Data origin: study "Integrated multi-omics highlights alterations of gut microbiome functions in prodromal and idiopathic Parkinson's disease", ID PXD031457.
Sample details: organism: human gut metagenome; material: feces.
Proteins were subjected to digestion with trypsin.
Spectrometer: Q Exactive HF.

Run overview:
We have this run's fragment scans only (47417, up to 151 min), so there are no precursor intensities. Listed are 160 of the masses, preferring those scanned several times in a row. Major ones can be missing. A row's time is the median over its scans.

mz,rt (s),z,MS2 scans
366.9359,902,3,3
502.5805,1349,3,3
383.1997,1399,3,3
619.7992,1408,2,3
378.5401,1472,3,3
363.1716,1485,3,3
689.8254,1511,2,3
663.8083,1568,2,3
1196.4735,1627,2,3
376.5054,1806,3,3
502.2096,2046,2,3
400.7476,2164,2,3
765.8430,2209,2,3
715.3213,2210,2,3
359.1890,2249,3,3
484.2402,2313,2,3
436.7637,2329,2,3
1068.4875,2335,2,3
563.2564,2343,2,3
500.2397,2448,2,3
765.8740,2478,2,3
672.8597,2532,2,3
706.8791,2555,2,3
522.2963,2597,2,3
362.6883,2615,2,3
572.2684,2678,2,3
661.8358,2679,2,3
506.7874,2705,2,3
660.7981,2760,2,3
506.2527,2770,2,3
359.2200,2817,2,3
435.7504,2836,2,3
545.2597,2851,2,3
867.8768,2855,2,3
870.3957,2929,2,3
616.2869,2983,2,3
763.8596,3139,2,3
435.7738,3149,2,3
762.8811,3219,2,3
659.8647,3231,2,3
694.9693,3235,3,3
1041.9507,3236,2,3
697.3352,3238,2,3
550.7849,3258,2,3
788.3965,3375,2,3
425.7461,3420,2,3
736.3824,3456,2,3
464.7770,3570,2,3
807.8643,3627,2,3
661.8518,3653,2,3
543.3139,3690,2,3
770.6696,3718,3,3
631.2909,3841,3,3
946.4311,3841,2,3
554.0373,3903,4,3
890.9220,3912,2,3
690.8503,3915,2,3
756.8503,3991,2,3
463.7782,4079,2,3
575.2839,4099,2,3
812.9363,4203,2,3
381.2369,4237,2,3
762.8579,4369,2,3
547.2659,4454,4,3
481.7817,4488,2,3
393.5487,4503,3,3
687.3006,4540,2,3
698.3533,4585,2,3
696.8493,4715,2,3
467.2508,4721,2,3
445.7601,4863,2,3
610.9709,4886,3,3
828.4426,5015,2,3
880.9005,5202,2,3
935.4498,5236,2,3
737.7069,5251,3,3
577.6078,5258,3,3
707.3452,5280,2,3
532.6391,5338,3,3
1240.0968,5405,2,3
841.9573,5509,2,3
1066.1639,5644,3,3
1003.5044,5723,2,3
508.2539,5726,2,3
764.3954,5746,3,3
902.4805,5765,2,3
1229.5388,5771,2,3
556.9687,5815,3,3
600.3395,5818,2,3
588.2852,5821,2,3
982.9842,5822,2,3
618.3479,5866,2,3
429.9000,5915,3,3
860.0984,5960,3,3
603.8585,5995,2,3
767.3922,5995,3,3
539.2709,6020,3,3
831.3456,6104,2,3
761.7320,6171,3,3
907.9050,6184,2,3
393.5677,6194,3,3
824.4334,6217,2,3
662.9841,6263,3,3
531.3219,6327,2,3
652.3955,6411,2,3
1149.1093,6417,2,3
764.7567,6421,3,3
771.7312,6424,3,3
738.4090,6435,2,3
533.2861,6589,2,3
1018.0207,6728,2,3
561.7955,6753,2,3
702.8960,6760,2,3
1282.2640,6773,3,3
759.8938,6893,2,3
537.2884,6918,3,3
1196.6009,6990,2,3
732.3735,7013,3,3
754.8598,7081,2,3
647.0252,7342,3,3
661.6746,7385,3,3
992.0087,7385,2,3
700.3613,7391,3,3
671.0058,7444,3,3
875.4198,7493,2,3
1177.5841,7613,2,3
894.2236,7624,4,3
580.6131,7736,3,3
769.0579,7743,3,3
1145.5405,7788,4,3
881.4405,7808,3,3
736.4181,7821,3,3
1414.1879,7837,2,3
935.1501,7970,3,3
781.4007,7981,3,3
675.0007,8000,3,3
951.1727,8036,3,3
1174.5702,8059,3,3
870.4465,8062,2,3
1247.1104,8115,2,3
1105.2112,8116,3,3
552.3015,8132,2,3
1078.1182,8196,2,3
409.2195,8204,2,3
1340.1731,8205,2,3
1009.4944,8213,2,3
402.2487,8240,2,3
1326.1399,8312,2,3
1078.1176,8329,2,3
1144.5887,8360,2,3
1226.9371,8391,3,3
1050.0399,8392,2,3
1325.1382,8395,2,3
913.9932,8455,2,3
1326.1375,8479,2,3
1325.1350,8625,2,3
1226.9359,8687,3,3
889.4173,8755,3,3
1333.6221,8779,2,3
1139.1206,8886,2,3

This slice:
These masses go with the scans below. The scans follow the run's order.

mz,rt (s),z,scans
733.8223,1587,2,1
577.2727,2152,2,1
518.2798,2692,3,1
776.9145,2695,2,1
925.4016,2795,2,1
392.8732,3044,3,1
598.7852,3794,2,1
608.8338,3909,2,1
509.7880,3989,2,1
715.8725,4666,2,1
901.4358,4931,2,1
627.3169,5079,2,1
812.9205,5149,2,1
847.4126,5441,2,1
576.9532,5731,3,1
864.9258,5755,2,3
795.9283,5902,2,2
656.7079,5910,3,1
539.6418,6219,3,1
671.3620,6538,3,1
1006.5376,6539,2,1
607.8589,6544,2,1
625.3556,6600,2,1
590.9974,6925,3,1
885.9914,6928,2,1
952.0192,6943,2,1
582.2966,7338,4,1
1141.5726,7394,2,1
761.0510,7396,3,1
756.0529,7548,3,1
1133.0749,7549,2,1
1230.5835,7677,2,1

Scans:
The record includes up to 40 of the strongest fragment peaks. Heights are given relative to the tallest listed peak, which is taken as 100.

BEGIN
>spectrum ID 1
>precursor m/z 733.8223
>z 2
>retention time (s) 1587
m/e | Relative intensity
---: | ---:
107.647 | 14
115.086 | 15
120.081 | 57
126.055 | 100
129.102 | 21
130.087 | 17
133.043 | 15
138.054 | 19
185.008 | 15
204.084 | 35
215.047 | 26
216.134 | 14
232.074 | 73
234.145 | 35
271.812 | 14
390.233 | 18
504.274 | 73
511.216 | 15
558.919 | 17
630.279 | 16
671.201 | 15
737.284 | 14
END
Possible identities: {"AC[Carbamidomethyl]NTC[Carbamidomethyl]QEVNGVSK": "90%"}
Assigned peaks:
129.10 → y1-H2O
130.09 → y1-NH3
133.04 → Imm-C(cam)
204.08 → a2
216.13 → y2-H2O
232.07 → b2
234.15 → y2
390.23 → y4
504.27 → y5

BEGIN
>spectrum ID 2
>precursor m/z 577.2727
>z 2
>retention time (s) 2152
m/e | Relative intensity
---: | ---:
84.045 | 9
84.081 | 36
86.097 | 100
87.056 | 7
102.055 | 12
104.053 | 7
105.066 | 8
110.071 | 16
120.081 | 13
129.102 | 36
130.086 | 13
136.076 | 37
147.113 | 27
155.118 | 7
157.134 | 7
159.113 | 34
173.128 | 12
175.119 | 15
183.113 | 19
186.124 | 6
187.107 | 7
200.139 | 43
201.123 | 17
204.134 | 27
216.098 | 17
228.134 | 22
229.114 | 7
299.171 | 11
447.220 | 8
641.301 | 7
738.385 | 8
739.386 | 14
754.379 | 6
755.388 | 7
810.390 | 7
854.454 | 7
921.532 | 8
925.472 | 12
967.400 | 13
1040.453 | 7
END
Possible identities: {"LDDAENYSVK": "90%"}
Assigned peaks:
84.05 → Imm-E-H2O
84.08 → Imm-K-NH3
86.10 → Imm-L/I
87.06 → Imm-N
102.06 → Imm-E
129.10 → y1-H2O
130.09 → y1-NH3
136.08 → Imm-Y
147.11 → y1
201.12 → a2
229.11 → b2
810.39 → y7
1040.45 → y9

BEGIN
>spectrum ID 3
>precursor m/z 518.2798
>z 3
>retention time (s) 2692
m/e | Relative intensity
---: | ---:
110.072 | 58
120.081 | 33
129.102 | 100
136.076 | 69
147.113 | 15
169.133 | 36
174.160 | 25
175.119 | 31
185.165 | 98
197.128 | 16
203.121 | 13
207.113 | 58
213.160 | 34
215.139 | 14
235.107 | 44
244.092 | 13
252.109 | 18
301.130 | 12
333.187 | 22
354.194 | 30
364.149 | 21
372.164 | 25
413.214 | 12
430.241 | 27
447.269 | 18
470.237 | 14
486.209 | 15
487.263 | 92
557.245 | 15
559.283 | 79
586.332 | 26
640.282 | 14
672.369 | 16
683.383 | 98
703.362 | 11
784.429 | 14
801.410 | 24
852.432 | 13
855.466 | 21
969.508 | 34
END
Possible identities: {"IVAYHNATPVGPGTR": "99%"}
Assigned peaks:
110.07 → Imm-H
136.08 → Imm-Y
169.13 → int PV-CO
175.12 → y1
185.17 → a2
197.13 → int PV
207.11 → y4-NH3++
213.16 → b2
235.11 → int AY
252.11 → int HN
301.13 → int YH
333.19 → y3
372.16 → int AYH
413.21 → y4-NH3
430.24 → y4
470.24 → y5-NH3
486.21 → int AYHN
487.26 → y5
586.33 → y6
683.38 → y7
784.43 → y8
852.43 → b8-H2O
855.47 → y9
969.51 → y10

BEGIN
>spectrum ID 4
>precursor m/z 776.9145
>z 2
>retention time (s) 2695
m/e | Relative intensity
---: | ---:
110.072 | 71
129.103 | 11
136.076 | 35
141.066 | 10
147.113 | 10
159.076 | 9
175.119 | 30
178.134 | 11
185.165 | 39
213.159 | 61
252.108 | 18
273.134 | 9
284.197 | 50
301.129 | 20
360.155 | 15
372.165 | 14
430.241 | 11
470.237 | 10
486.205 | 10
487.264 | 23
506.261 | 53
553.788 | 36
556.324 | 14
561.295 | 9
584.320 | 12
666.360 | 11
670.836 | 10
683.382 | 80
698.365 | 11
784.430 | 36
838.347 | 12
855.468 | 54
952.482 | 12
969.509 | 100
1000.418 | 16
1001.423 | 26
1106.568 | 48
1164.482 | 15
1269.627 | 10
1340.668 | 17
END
The same neutral mass as scan 3, in a different charge state and at about the same time. The peaks in common include that scan's b2, y1, y4, y5, y7, y8, y9 and y10.
Possible identities: {"IVAYHNATPVGPGTR": "99%"}
Assigned peaks:
110.07 → Imm-H
136.08 → Imm-Y
141.07 → int GT-H2O
159.08 → int GT
175.12 → y1
185.17 → a2
213.16 → b2
252.11 → int HN
273.13 → int YH-CO
284.20 → b3
301.13 → int YH
372.17 → int AYH
430.24 → y4
470.24 → y5-NH3
486.21 → int AYHN
487.26 → y5
553.79 → y11++
556.32 → a5
584.32 → b5
666.36 → y7-NH3
670.84 → y13++
683.38 → y7
698.37 → b6
784.43 → y8
855.47 → y9
952.48 → y10-NH3
969.51 → y10
1106.57 → y11
1269.63 → y12
1340.67 → y13

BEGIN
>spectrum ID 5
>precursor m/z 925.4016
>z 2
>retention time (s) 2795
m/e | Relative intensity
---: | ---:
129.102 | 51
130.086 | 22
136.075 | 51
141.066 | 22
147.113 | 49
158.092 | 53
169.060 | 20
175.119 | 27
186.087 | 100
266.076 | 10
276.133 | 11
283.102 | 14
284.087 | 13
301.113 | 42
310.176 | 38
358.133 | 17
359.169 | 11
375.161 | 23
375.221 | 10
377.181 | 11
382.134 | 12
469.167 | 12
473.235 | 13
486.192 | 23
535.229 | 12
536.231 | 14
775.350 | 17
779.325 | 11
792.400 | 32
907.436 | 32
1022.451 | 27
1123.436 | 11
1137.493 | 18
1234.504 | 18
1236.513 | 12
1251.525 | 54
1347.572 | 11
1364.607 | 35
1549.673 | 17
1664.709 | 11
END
Possible identities: {"NADGQINDDDRYYYK": "99%"}
Assigned peaks:
129.10 → y1-H2O
130.09 → y1-NH3
136.08 → Imm-Y
147.11 → y1
158.09 → a2
169.06 → b2-NH3
186.09 → b2
283.10 → b3-H2O
284.09 → b3-NH3
301.11 → b3
310.18 → y2
358.13 → b4
469.17 → b5-NH3
473.24 → y3
486.19 → b5
775.35 → y12++
792.40 → y5
907.44 → y6
1022.45 → y7
1137.49 → y8
1234.50 → y9-NH3
1251.53 → y9
1347.57 → y10-NH3
1364.61 → y10
1549.67 → y12
1664.71 → y13

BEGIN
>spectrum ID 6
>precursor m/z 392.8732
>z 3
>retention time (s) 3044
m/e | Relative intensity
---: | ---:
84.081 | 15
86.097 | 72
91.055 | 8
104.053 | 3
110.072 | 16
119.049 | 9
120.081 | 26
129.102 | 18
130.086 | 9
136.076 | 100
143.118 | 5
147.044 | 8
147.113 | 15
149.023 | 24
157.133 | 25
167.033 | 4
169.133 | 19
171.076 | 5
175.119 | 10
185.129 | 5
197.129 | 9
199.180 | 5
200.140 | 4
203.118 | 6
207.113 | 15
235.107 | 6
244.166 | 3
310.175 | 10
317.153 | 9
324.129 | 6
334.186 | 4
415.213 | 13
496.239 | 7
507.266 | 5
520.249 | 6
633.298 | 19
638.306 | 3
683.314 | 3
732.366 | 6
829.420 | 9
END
Possible identities: {"YAIPVHGEYK": "99%"}
Assigned peaks:
84.08 → Imm-K-NH3
86.10 → Imm-L/I
110.07 → Imm-H
129.10 → y1-H2O
130.09 → y1-NH3
136.08 → Imm-Y
147.11 → y1
157.13 → int AI-CO
169.13 → int PV-CO
185.13 → int AI
197.13 → int PV
207.11 → a2
235.11 → b2
310.18 → y2
317.15 → y5++
324.13 → int HGE
334.19 → int PVH
415.21 → y7++
496.24 → y4
520.25 → int PVHGE
633.30 → y5
683.31 → int PVHGEY
732.37 → y6
829.42 → y7

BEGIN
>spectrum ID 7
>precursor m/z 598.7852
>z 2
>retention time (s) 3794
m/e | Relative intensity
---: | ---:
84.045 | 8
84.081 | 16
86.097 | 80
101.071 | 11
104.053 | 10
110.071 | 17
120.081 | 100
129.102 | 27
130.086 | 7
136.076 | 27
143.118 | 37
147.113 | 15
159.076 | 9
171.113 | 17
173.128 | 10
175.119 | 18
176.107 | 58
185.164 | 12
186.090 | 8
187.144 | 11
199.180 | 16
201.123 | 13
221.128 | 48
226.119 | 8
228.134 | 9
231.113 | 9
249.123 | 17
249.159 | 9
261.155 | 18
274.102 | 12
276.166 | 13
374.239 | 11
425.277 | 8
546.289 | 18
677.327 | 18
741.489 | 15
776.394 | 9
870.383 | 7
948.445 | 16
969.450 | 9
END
Possible identities: {"FTGDVMGDLNK": "99%"}
Assigned peaks:
84.08 → Imm-K-NH3
86.10 → Imm-L/I
104.05 → Imm-M
120.08 → Imm-F
129.10 → y1-H2O
130.09 → y1-NH3
147.11 → y1
159.08 → int TG
221.13 → a2
228.13 → int LN
231.11 → b2-H2O
249.12 → b2
261.16 → y2
274.10 → int TGD
374.24 → y3
546.29 → y5
677.33 → y6
776.39 → y7
948.45 → y9

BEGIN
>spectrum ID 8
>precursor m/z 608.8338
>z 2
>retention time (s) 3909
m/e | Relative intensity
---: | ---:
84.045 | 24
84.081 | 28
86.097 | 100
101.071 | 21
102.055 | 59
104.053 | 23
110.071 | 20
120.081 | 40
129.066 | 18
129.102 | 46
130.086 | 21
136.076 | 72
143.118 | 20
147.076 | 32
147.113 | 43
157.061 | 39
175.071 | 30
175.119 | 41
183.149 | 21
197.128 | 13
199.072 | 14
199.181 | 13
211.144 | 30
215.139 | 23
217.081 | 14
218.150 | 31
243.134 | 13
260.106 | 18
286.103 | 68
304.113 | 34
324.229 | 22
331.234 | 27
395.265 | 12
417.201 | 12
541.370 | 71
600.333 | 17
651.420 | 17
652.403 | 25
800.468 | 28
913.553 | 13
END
Possible identities: {"SSELMQPIIAK": "99%"}
Assigned peaks:
84.05 → Imm-E-H2O
84.08 → Imm-K-NH3
86.10 → Imm-L/I
101.07 → Imm-Q
102.06 → Imm-E
104.05 → Imm-M
129.10 → y1-H2O
130.09 → y1-NH3
147.08 → a2
147.11 → y1
157.06 → b2-H2O
175.07 → b2
183.15 → int PI-CO
199.07 → int SE-H2O
211.14 → int PI
215.14 → int EL-CO
217.08 → int SE
218.15 → y2
243.13 → int EL
260.11 → int MQ
286.10 → b3-H2O
304.11 → b3
324.23 → int PII
331.23 → y3
395.27 → int PIIA
417.20 → b4
541.37 → y5
652.40 → y6-NH3
800.47 → y7
913.55 → y8

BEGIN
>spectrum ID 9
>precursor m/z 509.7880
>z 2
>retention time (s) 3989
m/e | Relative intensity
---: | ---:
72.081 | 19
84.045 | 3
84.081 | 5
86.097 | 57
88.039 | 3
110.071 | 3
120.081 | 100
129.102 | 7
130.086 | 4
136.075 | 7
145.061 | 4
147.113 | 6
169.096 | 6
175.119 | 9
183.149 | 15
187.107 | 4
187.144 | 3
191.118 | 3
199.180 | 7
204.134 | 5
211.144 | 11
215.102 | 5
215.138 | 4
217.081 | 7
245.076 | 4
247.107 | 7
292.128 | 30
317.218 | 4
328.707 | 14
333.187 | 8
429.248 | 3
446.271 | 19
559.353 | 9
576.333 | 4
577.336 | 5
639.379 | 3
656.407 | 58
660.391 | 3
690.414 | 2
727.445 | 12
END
Possible identities: {"SGFAPIIGTR": "99%"}
Assigned peaks:
86.10 → Imm-L/I
120.08 → Imm-F
145.06 → b2
169.10 → int AP
175.12 → y1
183.15 → int PI-CO
211.14 → int PI
292.13 → b3
328.71 → y6++
333.19 → y3
429.25 → y4-NH3
446.27 → y4
559.35 → y5
639.38 → y6-NH3
656.41 → y6
727.45 → y7

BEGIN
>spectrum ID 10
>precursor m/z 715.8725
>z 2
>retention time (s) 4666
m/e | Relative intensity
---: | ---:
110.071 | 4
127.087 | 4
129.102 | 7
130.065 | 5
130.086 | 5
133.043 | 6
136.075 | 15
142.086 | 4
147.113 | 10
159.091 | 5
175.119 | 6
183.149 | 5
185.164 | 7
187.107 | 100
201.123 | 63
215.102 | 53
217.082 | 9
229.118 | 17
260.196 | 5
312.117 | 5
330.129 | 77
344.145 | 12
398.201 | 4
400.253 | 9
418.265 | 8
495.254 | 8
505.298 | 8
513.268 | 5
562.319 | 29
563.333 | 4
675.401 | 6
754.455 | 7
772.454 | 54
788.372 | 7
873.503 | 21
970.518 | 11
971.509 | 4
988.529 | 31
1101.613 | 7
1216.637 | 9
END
Possible identities: {"DVDIDTPIGSGTIK": "99%"}
Assigned peaks:
129.10 → y1-H2O
130.09 → y1-NH3
147.11 → y1
187.11 → a2
201.12 → int DI-CO
215.10 → b2
217.08 → int DT
229.12 → int DI
260.20 → y2
312.12 → b3-H2O
330.13 → b3
344.15 → int DID
400.25 → y4-H2O
418.27 → y4
505.30 → y5
513.27 → int PIGSGT
562.32 → y6
675.40 → y7
772.45 → y8
873.50 → y9
970.52 → y10-H2O
971.51 → y10-NH3
988.53 → y10
1101.61 → y11
1216.64 → y12

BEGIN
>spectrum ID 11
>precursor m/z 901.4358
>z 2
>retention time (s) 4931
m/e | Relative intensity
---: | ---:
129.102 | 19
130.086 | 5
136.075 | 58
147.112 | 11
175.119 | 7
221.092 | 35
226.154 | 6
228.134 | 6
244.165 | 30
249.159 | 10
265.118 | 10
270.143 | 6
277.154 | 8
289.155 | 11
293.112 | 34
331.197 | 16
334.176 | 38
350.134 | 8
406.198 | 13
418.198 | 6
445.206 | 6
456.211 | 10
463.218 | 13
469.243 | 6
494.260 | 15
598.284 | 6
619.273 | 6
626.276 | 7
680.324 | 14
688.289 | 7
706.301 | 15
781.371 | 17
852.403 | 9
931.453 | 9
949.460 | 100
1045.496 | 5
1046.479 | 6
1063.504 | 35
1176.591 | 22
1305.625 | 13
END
Possible identities: no reliable match

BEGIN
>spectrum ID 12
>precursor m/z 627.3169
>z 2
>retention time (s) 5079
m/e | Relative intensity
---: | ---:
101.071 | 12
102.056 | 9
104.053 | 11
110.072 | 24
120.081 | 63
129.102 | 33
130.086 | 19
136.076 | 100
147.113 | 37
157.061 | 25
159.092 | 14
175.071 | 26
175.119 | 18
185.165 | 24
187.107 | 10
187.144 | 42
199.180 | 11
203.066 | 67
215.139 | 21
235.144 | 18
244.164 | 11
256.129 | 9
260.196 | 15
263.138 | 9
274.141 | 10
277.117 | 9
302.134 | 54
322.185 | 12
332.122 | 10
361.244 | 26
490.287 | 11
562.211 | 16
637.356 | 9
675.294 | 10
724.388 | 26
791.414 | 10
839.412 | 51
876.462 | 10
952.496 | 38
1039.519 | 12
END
Possible identities: {"SDVLDSFETIK": "99%"}
Assigned peaks:
102.06 → Imm-E
120.08 → Imm-F
129.10 → y1-H2O
130.09 → y1-NH3
147.11 → y1
175.07 → a2
187.14 → int TI-CO
203.07 → b2
215.14 → int TI
260.20 → y2
274.14 → a3
277.12 → int FE
302.13 → b3
361.24 → y3
490.29 → y4
637.36 → y5
724.39 → y6
839.41 → y7
952.50 → y8

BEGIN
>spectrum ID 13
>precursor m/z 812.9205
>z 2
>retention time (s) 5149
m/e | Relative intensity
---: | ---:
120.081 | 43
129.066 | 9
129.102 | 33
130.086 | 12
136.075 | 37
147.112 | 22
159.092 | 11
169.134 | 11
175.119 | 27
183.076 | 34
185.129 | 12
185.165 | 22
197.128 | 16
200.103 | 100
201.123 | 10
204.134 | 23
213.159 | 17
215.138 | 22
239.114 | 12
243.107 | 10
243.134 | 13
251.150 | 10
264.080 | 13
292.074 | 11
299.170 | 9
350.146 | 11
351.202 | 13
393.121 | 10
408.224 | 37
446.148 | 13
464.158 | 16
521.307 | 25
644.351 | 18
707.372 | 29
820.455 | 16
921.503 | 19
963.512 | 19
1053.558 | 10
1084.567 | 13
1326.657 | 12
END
Possible identities: {"AQVGGQYTLGEIGFGK": "99%"}
Assigned peaks:
120.08 → Imm-F
129.10 → y1-H2O
130.09 → y1-NH3
136.08 → Imm-Y
147.11 → y1
183.08 → b2-NH3
197.13 → int TL-H2O
200.10 → b2
204.13 → y2
215.14 → int TL
243.11 → int GGQ
243.13 → int EI
299.17 → b3
351.20 → y3
408.22 → y4
521.31 → y5
707.37 → y7
820.46 → y8
921.50 → y9
1084.57 → y10
1326.66 → y13

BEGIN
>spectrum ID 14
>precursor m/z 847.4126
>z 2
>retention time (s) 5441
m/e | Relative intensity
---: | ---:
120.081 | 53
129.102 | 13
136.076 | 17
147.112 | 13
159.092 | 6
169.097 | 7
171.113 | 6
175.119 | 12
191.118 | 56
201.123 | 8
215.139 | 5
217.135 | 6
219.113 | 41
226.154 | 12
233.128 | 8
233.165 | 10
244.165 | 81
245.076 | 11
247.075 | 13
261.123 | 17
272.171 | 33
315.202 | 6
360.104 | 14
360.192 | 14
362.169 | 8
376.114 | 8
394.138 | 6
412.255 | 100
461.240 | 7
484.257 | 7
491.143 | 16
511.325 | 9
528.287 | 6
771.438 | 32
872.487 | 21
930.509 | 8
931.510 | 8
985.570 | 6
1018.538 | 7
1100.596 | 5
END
Possible identities: {"AFMDEDITPYVPAPK": "99%"}
Assigned peaks:
120.08 → Imm-F
129.10 → y1-H2O
136.08 → Imm-Y
147.11 → y1
169.10 → int PA
191.12 → a2
215.14 → int IT
219.11 → b2
226.15 → y2-H2O
233.13 → int PY-CO
244.17 → y2
245.08 → int DE
247.08 → int MD
261.12 → int PY
315.20 → y3
360.10 → int DED
360.19 → int PYV
362.17 → int TPY
376.11 → int MDE
412.26 → y4
461.24 → int TPYV
491.14 → int MDED
511.33 → y5
771.44 → y7
872.49 → y8
985.57 → y9
1100.60 → y10

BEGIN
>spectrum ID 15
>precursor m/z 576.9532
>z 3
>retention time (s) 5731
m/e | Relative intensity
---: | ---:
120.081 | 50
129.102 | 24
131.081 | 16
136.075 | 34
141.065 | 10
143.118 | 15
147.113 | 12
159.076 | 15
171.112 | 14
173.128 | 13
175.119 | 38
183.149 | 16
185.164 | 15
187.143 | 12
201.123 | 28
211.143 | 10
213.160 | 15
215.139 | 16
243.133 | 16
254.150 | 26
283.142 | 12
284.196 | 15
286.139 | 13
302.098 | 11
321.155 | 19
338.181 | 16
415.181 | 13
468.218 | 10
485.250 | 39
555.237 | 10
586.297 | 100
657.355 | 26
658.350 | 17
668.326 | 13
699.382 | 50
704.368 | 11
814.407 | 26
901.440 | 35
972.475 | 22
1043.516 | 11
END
Possible identities: {"GTLEGDIAASDITFYR": "99%"}
Assigned peaks:
120.08 → Imm-F
131.08 → a2
136.08 → Imm-Y
141.07 → b2-H2O
159.08 → b2
175.12 → y1
187.14 → int TL-CO
215.14 → int TL
243.13 → int LE
254.15 → b3-H2O
286.14 → int GDI
302.10 → int EGD
321.16 → y2-NH3
338.18 → y2
415.18 → int LEGD
485.25 → y3
555.24 → b6-H2O
586.30 → y4
668.33 → b7-H2O
699.38 → y5
814.41 → y6
901.44 → y7
972.48 → y8
1043.52 → y9

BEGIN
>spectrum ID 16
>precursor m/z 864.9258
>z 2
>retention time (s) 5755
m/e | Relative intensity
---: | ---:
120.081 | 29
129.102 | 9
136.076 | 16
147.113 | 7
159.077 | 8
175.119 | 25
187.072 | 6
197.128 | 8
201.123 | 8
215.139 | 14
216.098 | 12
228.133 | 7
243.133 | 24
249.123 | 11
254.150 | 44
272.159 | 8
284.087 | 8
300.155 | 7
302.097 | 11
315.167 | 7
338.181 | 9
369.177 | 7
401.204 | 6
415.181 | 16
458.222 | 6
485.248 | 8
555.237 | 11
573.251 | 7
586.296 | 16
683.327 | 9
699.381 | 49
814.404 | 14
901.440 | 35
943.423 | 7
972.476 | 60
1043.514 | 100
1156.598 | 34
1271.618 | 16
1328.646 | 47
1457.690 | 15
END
The same neutral mass as scan 15, at another charge and at about the same time. The peaks in common include scan 15's y2, y3, y4, y5, y6, y7, y8 and y9.
Possible identities: {"GTLEGDIAASDITFYR": "99%"}
Assigned peaks:
120.08 → Imm-F
136.08 → Imm-Y
159.08 → b2
175.12 → y1
187.07 → int EG
197.13 → int TL-H2O
215.14 → int TL
243.13 → int LE
249.12 → int TF
254.15 → b3-H2O
272.16 → b3
284.09 → int EGD-H2O
300.16 → int LEG
302.10 → int EGD
338.18 → y2
401.20 → b4
415.18 → int LEGD
458.22 → b5
485.25 → y3
555.24 → b6-H2O
573.25 → b6
586.30 → y4
699.38 → y5
814.40 → y6
901.44 → y7
972.48 → y8
1043.51 → y9
1156.60 → y10
1271.62 → y11
1328.65 → y12
1457.69 → y13

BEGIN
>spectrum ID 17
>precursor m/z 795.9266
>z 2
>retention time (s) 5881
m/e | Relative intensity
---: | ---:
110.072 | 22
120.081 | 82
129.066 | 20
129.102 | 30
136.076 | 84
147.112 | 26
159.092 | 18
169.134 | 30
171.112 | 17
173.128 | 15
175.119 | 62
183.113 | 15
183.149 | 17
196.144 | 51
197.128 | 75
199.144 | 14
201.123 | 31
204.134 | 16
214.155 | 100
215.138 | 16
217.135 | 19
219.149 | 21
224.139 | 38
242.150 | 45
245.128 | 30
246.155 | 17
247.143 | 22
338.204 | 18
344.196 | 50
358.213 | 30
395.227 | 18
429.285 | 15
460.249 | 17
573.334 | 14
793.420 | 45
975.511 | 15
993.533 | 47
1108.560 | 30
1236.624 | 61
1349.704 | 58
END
Possible identities: {"QIIGADSLGYLGIDR": "99%"}
Assigned peaks:
129.07 → int GA
136.08 → Imm-Y
171.11 → int IG
173.13 → int SL-CO
175.12 → y1
183.11 → int SL-H2O
201.12 → int SL
214.16 → a2
224.14 → b2-H2O
242.15 → b2
338.20 → b3-NH3
395.23 → b4-NH3
460.25 → y4
573.33 → y5
793.42 → y7
993.53 → y9
1108.56 → y10
1236.62 → y12
1349.70 → y13

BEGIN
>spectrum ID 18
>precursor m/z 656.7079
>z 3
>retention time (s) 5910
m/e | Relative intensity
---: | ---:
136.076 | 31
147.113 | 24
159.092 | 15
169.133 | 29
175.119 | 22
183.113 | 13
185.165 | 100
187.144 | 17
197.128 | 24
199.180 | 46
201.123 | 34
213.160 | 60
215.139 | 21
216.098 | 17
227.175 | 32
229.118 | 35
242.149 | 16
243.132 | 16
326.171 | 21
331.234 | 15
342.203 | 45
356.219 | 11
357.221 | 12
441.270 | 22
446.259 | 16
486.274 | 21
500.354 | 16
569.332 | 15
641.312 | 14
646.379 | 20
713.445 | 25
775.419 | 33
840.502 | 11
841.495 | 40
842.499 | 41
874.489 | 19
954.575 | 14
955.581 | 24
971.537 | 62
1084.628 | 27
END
Possible identities: {"LVEVIAGVNTPVETVDAIK selected as M+1": "99%"}
Assigned peaks:
147.11 → y1
169.13 → int PV-CO
183.11 → int TV-H2O
185.17 → a2
197.13 → int PV
201.12 → int TV
213.16 → b2
216.10 → int NT
229.12 → int VE
242.15 → int IAG
326.17 → int PVE
331.23 → y3
342.20 → b3
441.27 → b4
446.26 → y4
486.27 → y9++
641.31 → int PVETVD
646.38 → y6
775.42 → y7
874.49 → y8
971.54 → y9

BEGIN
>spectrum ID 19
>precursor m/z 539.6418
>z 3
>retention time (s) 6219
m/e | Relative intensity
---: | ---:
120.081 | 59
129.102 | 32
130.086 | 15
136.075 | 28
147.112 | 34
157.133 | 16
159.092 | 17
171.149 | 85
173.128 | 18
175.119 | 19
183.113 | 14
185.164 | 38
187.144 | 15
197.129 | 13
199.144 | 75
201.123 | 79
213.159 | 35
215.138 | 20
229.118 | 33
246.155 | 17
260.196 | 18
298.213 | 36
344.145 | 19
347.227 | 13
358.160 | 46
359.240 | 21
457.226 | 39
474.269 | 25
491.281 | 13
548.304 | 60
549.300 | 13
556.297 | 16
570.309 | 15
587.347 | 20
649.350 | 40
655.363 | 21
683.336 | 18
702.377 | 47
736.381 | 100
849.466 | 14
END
Possible identities: {"VVVIEDLISTGGSSLK": "98%"}
Assigned peaks:
129.10 → y1-H2O
130.09 → y1-NH3
147.11 → y1
171.15 → a2
173.13 → int IS-CO
183.11 → int IS-H2O
185.16 → int VI-CO
199.14 → b2
201.12 → int IS
213.16 → int VI
229.12 → int DL
260.20 → y2
298.21 → b3
347.23 → y3
358.16 → int IED
457.23 → int VIED
491.28 → y5
548.30 → y6
649.35 → y7
655.36 → b6
736.38 → y8
849.47 → y9

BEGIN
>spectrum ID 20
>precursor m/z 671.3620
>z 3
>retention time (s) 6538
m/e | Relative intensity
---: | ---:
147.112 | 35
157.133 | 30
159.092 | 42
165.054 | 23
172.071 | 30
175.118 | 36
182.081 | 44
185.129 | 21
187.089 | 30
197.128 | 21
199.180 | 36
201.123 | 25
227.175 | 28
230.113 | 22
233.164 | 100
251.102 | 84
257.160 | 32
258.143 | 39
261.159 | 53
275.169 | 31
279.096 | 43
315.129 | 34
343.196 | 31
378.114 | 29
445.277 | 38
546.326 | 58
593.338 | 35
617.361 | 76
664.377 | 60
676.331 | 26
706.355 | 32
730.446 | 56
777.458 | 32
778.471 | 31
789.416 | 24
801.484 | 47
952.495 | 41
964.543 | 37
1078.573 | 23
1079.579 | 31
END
Possible identities: {"LFAGADTLATSYALATGIQK": "99%"}
Assigned peaks:
147.11 → y1
157.13 → int LA-CO
185.13 → int LA
230.11 → int ATG
233.16 → a2
251.10 → int SY
257.16 → y2-H2O
258.14 → y2-NH3
261.16 → b2
275.17 → y2
315.13 → int AGAD
343.20 → int LATG
445.28 → y4
546.33 → y5
617.36 → y6
676.33 → b7
730.45 → y7
789.42 → b8
801.48 → y8
964.54 → y9

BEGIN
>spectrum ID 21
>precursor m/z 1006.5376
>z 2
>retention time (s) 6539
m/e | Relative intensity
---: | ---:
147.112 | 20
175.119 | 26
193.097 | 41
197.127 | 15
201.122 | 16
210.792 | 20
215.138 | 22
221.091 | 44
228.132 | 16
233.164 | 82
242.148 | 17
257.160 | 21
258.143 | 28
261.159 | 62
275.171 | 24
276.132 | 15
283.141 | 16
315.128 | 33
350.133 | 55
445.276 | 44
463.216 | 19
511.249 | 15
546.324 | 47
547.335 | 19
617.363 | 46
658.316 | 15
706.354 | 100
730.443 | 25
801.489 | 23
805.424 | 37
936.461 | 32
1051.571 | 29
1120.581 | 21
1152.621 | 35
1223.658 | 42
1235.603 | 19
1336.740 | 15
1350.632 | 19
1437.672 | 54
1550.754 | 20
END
Same neutral mass as scan 20, at another charge and at about the same time. The peaks in common include that scan's b2, y1, y2, y4, y5, y6 and y7.
Possible identities: {"LFAGADTLATSYALATGIQK": "99%"}
Assigned peaks:
147.11 → y1
197.13 → int TL-H2O
215.14 → int TL
233.16 → a2
242.15 → int IQ
257.16 → y2-H2O
258.14 → y2-NH3
261.16 → b2
275.17 → y2
276.13 → int FAG
315.13 → int AGAD
445.28 → y4
546.32 → y5
617.36 → y6
658.32 → b7-H2O
730.44 → y7
1051.57 → y10
1152.62 → y11
1223.66 → y12
1336.74 → y13

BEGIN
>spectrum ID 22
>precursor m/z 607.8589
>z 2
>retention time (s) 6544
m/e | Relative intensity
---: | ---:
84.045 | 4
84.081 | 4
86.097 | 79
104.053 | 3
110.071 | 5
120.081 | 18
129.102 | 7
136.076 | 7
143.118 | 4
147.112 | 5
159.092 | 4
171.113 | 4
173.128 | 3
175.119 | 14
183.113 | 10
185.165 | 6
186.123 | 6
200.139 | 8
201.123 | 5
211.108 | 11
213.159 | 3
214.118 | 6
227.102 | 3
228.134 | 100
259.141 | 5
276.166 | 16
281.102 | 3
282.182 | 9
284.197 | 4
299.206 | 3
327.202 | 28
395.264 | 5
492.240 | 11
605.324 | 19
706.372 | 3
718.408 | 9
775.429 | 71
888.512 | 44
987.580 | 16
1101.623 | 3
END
Possible identities: {"LNVLGILSETR": "99%"}
Assigned peaks:
84.05 → Imm-E-H2O
86.10 → Imm-L/I
143.12 → int LG-CO
171.11 → int LG
173.13 → int LS-CO
175.12 → y1
183.11 → int LS-H2O
185.17 → int VL-CO
186.12 → int NV-CO
200.14 → a2
201.12 → int LS
211.11 → b2-NH3
213.16 → int VL
214.12 → int NV
228.13 → b2
259.14 → y2-NH3
276.17 → y2
284.20 → int LGI
299.21 → a3
327.20 → b3
492.24 → y4
605.32 → y5
718.41 → y6
775.43 → y7
888.51 → y8
987.58 → y9
1101.62 → y10

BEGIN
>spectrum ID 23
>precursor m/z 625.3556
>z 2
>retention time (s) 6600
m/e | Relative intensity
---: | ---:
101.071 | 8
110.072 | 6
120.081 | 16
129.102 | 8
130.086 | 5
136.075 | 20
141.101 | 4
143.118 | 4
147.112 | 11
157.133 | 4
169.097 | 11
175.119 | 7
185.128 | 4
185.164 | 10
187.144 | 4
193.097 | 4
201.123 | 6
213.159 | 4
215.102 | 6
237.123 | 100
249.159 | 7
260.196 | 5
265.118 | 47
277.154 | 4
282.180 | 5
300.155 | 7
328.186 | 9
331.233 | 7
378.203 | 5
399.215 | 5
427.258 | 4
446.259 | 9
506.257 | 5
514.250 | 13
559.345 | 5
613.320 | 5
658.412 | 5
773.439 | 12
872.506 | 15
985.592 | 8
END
Possible identities: {"TYIVDVIDAIK": "99%"}
Assigned peaks:
129.10 → y1-H2O
130.09 → y1-NH3
136.08 → Imm-Y
147.11 → y1
157.13 → int AI-CO
185.13 → int AI
185.16 → int IV-CO
213.16 → int IV
215.10 → int VD
237.12 → a2
249.16 → int YI-CO
260.20 → y2
265.12 → b2
277.15 → int YI
300.16 → int IDA
328.19 → int IVD
331.23 → y3
378.20 → b3
446.26 → y4
559.35 → y5
658.41 → y6
773.44 → y7
872.51 → y8
985.59 → y9

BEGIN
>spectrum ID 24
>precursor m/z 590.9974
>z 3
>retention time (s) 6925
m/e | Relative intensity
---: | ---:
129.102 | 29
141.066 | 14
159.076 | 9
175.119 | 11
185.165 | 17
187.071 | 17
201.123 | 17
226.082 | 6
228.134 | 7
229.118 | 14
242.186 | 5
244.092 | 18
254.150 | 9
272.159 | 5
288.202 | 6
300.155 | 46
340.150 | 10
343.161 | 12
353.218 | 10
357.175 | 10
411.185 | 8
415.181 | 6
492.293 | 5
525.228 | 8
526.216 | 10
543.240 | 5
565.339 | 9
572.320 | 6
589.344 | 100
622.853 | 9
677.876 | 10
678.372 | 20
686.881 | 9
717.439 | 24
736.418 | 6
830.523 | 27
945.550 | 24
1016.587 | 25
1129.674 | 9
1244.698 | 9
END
Possible identities: {"ADLVQDLADLKPGIFR": "99%"}
Assigned peaks:
159.08 → a2
175.12 → y1
187.07 → b2
201.12 → int DL-CO
228.13 → int VQ
229.12 → int DL
242.19 → int LK
244.09 → int QD
272.16 → a3
300.16 → b3
343.16 → int VQD
357.18 → int QDL
415.18 → int DLAD
492.29 → y4
565.34 → y10++
572.32 → y5-NH3
589.34 → y5
622.85 → y11++
677.88 → y12-H2O++
678.37 → y12-NH3++
686.88 → y12++
717.44 → y6
736.42 → y13++
830.52 → y7
945.55 → y8
1016.59 → y9
1129.67 → y10
1244.70 → y11

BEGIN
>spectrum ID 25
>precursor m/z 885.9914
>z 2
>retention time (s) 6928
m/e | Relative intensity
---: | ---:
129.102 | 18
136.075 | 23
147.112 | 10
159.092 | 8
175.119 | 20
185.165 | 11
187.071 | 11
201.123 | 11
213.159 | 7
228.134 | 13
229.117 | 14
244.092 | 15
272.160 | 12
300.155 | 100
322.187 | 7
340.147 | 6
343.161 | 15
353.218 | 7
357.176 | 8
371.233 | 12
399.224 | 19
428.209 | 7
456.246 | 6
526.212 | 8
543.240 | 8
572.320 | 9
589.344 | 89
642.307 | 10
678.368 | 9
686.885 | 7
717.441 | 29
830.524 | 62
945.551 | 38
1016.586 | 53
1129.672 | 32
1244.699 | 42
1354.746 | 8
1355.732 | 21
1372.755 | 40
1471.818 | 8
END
The same neutral mass as scan 24, in a different charge state and at about the same time. Shared peaks include scan 24's y5, y6, y7, y8, y9, y10, y11 and y12++.
Possible identities: {"ADLVQDLADLKPGIFR": "99%"}
Assigned peaks:
175.12 → y1
185.17 → int LV-CO
187.07 → b2
201.12 → int DL-CO
213.16 → int LV
228.13 → int VQ
229.12 → int DL
244.09 → int QD
272.16 → a3
300.16 → b3
322.19 → y2
343.16 → int VQD
357.18 → int QDL
399.22 → b4
456.25 → int DLVQ
572.32 → y5-NH3
589.34 → y5
642.31 → b6
678.37 → y12-NH3++
686.89 → y12++
717.44 → y6
830.52 → y7
945.55 → y8
1016.59 → y9
1129.67 → y10
1244.70 → y11
1354.75 → y12-H2O
1355.73 → y12-NH3
1372.76 → y12
1471.82 → y13

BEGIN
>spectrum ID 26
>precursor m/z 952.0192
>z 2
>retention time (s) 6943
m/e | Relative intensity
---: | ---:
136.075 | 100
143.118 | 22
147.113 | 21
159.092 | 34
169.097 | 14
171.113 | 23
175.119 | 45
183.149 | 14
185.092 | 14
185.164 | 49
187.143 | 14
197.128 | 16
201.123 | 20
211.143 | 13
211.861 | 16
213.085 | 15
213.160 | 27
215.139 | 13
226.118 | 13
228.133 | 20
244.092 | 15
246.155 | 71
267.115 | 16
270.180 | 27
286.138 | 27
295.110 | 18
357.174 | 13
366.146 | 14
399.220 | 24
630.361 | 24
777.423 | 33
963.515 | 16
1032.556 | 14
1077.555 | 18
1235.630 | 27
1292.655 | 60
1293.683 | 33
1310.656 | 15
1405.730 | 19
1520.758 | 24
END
Possible identities: {"VIGLDLGGTNSVFGIVDAR": "99%"}
Assigned peaks:
143.12 → int IG-CO
171.11 → int IG
175.12 → y1
185.16 → a2
213.16 → b2
228.13 → int LGG
246.16 → y2
270.18 → b3
286.14 → int GLD
399.22 → int IGLD
630.36 → y6
777.42 → y7
963.52 → y9
1077.56 → y10
1235.63 → y12
1292.66 → y13
1405.73 → y14
1520.76 → y15

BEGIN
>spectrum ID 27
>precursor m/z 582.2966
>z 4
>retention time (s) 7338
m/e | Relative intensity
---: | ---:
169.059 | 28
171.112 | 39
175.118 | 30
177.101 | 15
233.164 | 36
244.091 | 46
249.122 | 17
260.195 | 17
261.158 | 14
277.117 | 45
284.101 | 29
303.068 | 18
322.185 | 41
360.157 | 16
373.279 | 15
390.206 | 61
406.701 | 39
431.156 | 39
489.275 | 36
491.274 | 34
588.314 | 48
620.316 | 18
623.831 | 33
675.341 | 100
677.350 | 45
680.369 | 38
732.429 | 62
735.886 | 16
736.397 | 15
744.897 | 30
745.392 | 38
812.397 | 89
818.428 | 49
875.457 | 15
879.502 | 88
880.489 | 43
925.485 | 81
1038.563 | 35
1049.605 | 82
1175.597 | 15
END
Possible identities: {"EGFDQLFELAHLLHGEVGASR selected as M+1": "99%"}
Assigned peaks:
169.06 → b2-H2O
175.12 → y1
233.16 → int LF-CO
244.09 → int DQ
249.12 → int FE-CO
261.16 → int LF
277.12 → int FE
322.19 → int LAH
390.21 → y4
406.70 → y8++
431.16 → b4-H2O
489.28 → y5
588.31 → y11++
623.83 → y12++
675.34 → y7
680.37 → y13++
735.89 → y14-H2O++
744.90 → y14++
745.39 → y14++ isotope
812.40 → y8
818.43 → y15++
925.49 → y9
1038.56 → y10

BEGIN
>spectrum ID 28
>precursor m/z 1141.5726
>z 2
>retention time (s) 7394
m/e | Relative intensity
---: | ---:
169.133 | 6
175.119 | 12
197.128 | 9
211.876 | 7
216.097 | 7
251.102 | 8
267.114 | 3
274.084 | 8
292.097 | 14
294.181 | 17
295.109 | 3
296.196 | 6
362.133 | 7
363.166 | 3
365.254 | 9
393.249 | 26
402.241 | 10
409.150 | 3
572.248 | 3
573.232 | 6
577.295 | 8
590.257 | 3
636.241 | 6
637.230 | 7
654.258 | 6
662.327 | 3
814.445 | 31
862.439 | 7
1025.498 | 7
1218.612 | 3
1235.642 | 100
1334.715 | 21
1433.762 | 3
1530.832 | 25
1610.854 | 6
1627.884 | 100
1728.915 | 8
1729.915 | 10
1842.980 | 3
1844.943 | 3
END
Possible identities: {"GSM[Oxidation]FNTPPVVPIYSLMENLR selected as M+1": "99%"}
Assigned peaks:
169.13 → int PV-CO
175.12 → y1
197.13 → int PV
216.10 → int NT
251.10 → int YS
267.11 → int M[Oxidation]F-CO
274.08 → b3-H2O
292.10 → b3
294.18 → int PPV
295.11 → int M[Oxidation]F
296.20 → int PVV
363.17 → int FNT
393.25 → int PPVV
402.24 → y3
409.15 → int M[Oxidation]FN
590.26 → b6-CH4SO
636.24 → b6-H2O
637.23 → b6-NH3
654.26 → b6
662.33 → y5
814.45 → y14++
862.44 → y7
1025.50 → y8
1218.61 → y10-NH3
1235.64 → y10
1334.72 → y11
1433.76 → y12
1530.83 → y13
1610.85 → y14-NH3
1627.88 → y14
1728.92 → y15
1729.92 → y15 isotope
1842.98 → y16

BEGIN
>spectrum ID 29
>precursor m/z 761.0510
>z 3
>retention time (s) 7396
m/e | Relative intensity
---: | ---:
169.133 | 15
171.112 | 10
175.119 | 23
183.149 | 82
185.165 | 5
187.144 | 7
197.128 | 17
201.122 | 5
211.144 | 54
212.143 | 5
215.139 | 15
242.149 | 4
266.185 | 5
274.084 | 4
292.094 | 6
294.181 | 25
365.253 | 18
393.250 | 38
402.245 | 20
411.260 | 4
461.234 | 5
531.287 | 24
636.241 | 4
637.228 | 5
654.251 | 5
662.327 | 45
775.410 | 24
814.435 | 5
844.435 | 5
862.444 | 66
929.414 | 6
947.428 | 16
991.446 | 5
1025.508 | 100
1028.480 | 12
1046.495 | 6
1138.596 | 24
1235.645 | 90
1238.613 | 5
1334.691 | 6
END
Possible identities: {"GSM[Oxidation]FNTPPVVPIYSLMENLR": "99%"}
Assigned peaks:
169.13 → int PV-CO
175.12 → y1
183.15 → int PI-CO
197.13 → int PV
201.12 → int SL
211.14 → int PI
274.08 → b3-H2O
292.09 → b3
294.18 → int PPV
393.25 → int PPVV
402.25 → y3
531.29 → y4
636.24 → b6-H2O
637.23 → b6-NH3
654.25 → b6
662.33 → y5
775.41 → y6
844.44 → y7-H2O
862.44 → y7
929.41 → b9-H2O
947.43 → b9
1025.51 → y8
1028.48 → b10-H2O
1046.50 → b10
1138.60 → y9
1235.65 → y10
1238.61 → b12-H2O

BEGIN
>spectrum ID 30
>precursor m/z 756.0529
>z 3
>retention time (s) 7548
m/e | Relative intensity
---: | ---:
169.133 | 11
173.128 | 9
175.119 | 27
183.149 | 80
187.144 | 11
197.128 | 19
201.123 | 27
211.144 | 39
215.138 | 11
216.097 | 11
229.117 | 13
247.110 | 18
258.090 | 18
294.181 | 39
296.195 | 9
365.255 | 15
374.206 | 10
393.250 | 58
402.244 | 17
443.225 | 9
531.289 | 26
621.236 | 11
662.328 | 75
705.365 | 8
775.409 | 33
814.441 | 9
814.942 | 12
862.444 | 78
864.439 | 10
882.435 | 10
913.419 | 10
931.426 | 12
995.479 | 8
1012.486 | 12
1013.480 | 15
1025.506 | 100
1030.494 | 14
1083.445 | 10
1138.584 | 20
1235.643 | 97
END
Possible identities: {"GSMFNTPPVVPIYSLMENLR selected as M+1": "99%"}
Assigned peaks:
169.13 → int PV-CO
173.13 → int SL-CO
175.12 → y1
183.15 → int PI-CO
197.13 → int PV
201.12 → int SL
211.14 → int PI
216.10 → int NT
258.09 → b3-H2O
294.18 → int PPV
296.20 → int PVV
374.21 → int PIY
393.25 → int PPVV
402.24 → y3
531.29 → y4
621.24 → b6-NH3
662.33 → y5
705.37 → int PIYSLM
775.41 → y6
814.44 → y14++
814.94 → y14++ isotope
862.44 → y7
913.42 → b9-H2O
931.43 → b9
1012.49 → b10-H2O
1013.48 → b10-NH3
1025.51 → y8
1030.49 → b10
1138.58 → y9
1235.64 → y10

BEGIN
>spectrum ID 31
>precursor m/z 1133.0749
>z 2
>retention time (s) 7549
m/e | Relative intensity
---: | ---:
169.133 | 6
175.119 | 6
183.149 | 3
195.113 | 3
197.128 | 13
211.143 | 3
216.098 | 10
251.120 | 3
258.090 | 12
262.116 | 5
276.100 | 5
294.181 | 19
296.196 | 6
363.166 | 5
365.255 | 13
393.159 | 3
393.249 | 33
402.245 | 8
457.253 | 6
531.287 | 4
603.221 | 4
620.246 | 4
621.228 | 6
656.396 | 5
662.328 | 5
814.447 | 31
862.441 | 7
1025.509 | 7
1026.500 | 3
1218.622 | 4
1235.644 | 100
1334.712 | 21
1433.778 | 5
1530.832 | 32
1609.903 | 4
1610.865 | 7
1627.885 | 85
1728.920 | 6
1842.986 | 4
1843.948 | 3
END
Compared with scan 29, the neutral mass is about 16.00 Da lighter. Shared peaks include scan 29's y1, y3, y4, y5, y7, y8 and y10. Shifted by that mass: scan 29's b3 to 276.10.
Possible identities: {"GSMFNTPPVVPIYSLMENLR": "99%"}
Assigned peaks:
169.13 → int PV-CO
175.12 → y1
183.15 → int PI-CO
195.11 → int PP
197.13 → int PV
211.14 → int PI
216.10 → int NT
258.09 → b3-H2O
262.12 → int FN
276.10 → b3
294.18 → int PPV
296.20 → int PVV
363.17 → int FNT
393.16 → int MFN
393.25 → int PPVV
402.25 → y3
531.29 → y4
620.25 → b6-H2O
621.23 → b6-NH3
662.33 → y5
814.45 → y14++
862.44 → y7
1025.51 → y8
1218.62 → y10-NH3
1235.64 → y10
1334.71 → y11
1433.78 → y12
1530.83 → y13
1610.87 → y14-NH3
1627.89 → y14
1728.92 → y15
1842.99 → y16

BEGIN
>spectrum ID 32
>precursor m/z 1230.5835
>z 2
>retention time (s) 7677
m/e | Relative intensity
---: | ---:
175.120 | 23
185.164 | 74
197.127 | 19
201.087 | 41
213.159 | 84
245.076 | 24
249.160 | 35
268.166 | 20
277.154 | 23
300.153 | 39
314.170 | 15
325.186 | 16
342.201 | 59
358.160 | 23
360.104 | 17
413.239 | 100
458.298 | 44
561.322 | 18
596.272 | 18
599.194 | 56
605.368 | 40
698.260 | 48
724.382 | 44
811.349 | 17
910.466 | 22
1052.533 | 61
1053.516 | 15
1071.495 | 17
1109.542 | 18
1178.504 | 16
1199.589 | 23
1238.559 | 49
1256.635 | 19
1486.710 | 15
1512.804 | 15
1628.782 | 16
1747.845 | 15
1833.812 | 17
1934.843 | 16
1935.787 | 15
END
Possible identities: {"LVEAITSMEDDFAQWYTDVVK": "99%"}
Assigned peaks:
185.16 → a2
201.09 → int EA
213.16 → b2
245.08 → int ED
300.15 → int VEA
314.17 → int EAI
342.20 → b3
360.10 → int EDD
413.24 → b4
561.32 → y5
724.38 → y6
910.47 → y7
1071.50 → b10-H2O
1109.54 → y9
1256.64 → y10
1833.81 → y15
1934.84 → y16

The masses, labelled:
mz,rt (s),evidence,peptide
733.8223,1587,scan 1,AC[Carbamidomethyl]NTC[Carbamidomethyl]QEVNGVSK
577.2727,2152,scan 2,LDDAENYSVK
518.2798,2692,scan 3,IVAYHNATPVGPGTR
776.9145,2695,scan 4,IVAYHNATPVGPGTR
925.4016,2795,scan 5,NADGQINDDDRYYYK
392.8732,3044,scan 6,YAIPVHGEYK
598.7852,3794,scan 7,FTGDVMGDLNK
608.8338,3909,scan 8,SSELMQPIIAK
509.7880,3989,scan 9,SGFAPIIGTR
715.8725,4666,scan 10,DVDIDTPIGSGTIK
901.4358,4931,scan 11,unlabelled
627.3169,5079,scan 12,SDVLDSFETIK
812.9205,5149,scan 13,AQVGGQYTLGEIGFGK
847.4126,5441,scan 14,AFMDEDITPYVPAPK
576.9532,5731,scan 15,GTLEGDIAASDITFYR
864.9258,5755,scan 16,GTLEGDIAASDITFYR
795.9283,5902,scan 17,QIIGADSLGYLGIDR
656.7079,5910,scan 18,LVEVIAGVNTPVETVDAIK selected as M+1
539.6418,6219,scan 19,VVVIEDLISTGGSSLK
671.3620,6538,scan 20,LFAGADTLATSYALATGIQK
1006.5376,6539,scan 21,LFAGADTLATSYALATGIQK
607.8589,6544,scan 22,LNVLGILSETR
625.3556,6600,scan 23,TYIVDVIDAIK
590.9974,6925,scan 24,ADLVQDLADLKPGIFR
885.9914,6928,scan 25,ADLVQDLADLKPGIFR
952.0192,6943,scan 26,VIGLDLGGTNSVFGIVDAR
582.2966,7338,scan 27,EGFDQLFELAHLLHGEVGASR selected as M+1
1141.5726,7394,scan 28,GSM[Oxidation]FNTPPVVPIYSLMENLR selected as M+1
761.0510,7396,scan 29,GSM[Oxidation]FNTPPVVPIYSLMENLR
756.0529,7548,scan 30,GSMFNTPPVVPIYSLMENLR selected as M+1
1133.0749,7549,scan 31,GSMFNTPPVVPIYSLMENLR
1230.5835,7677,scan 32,LVEAITSMEDDFAQWYTDVVK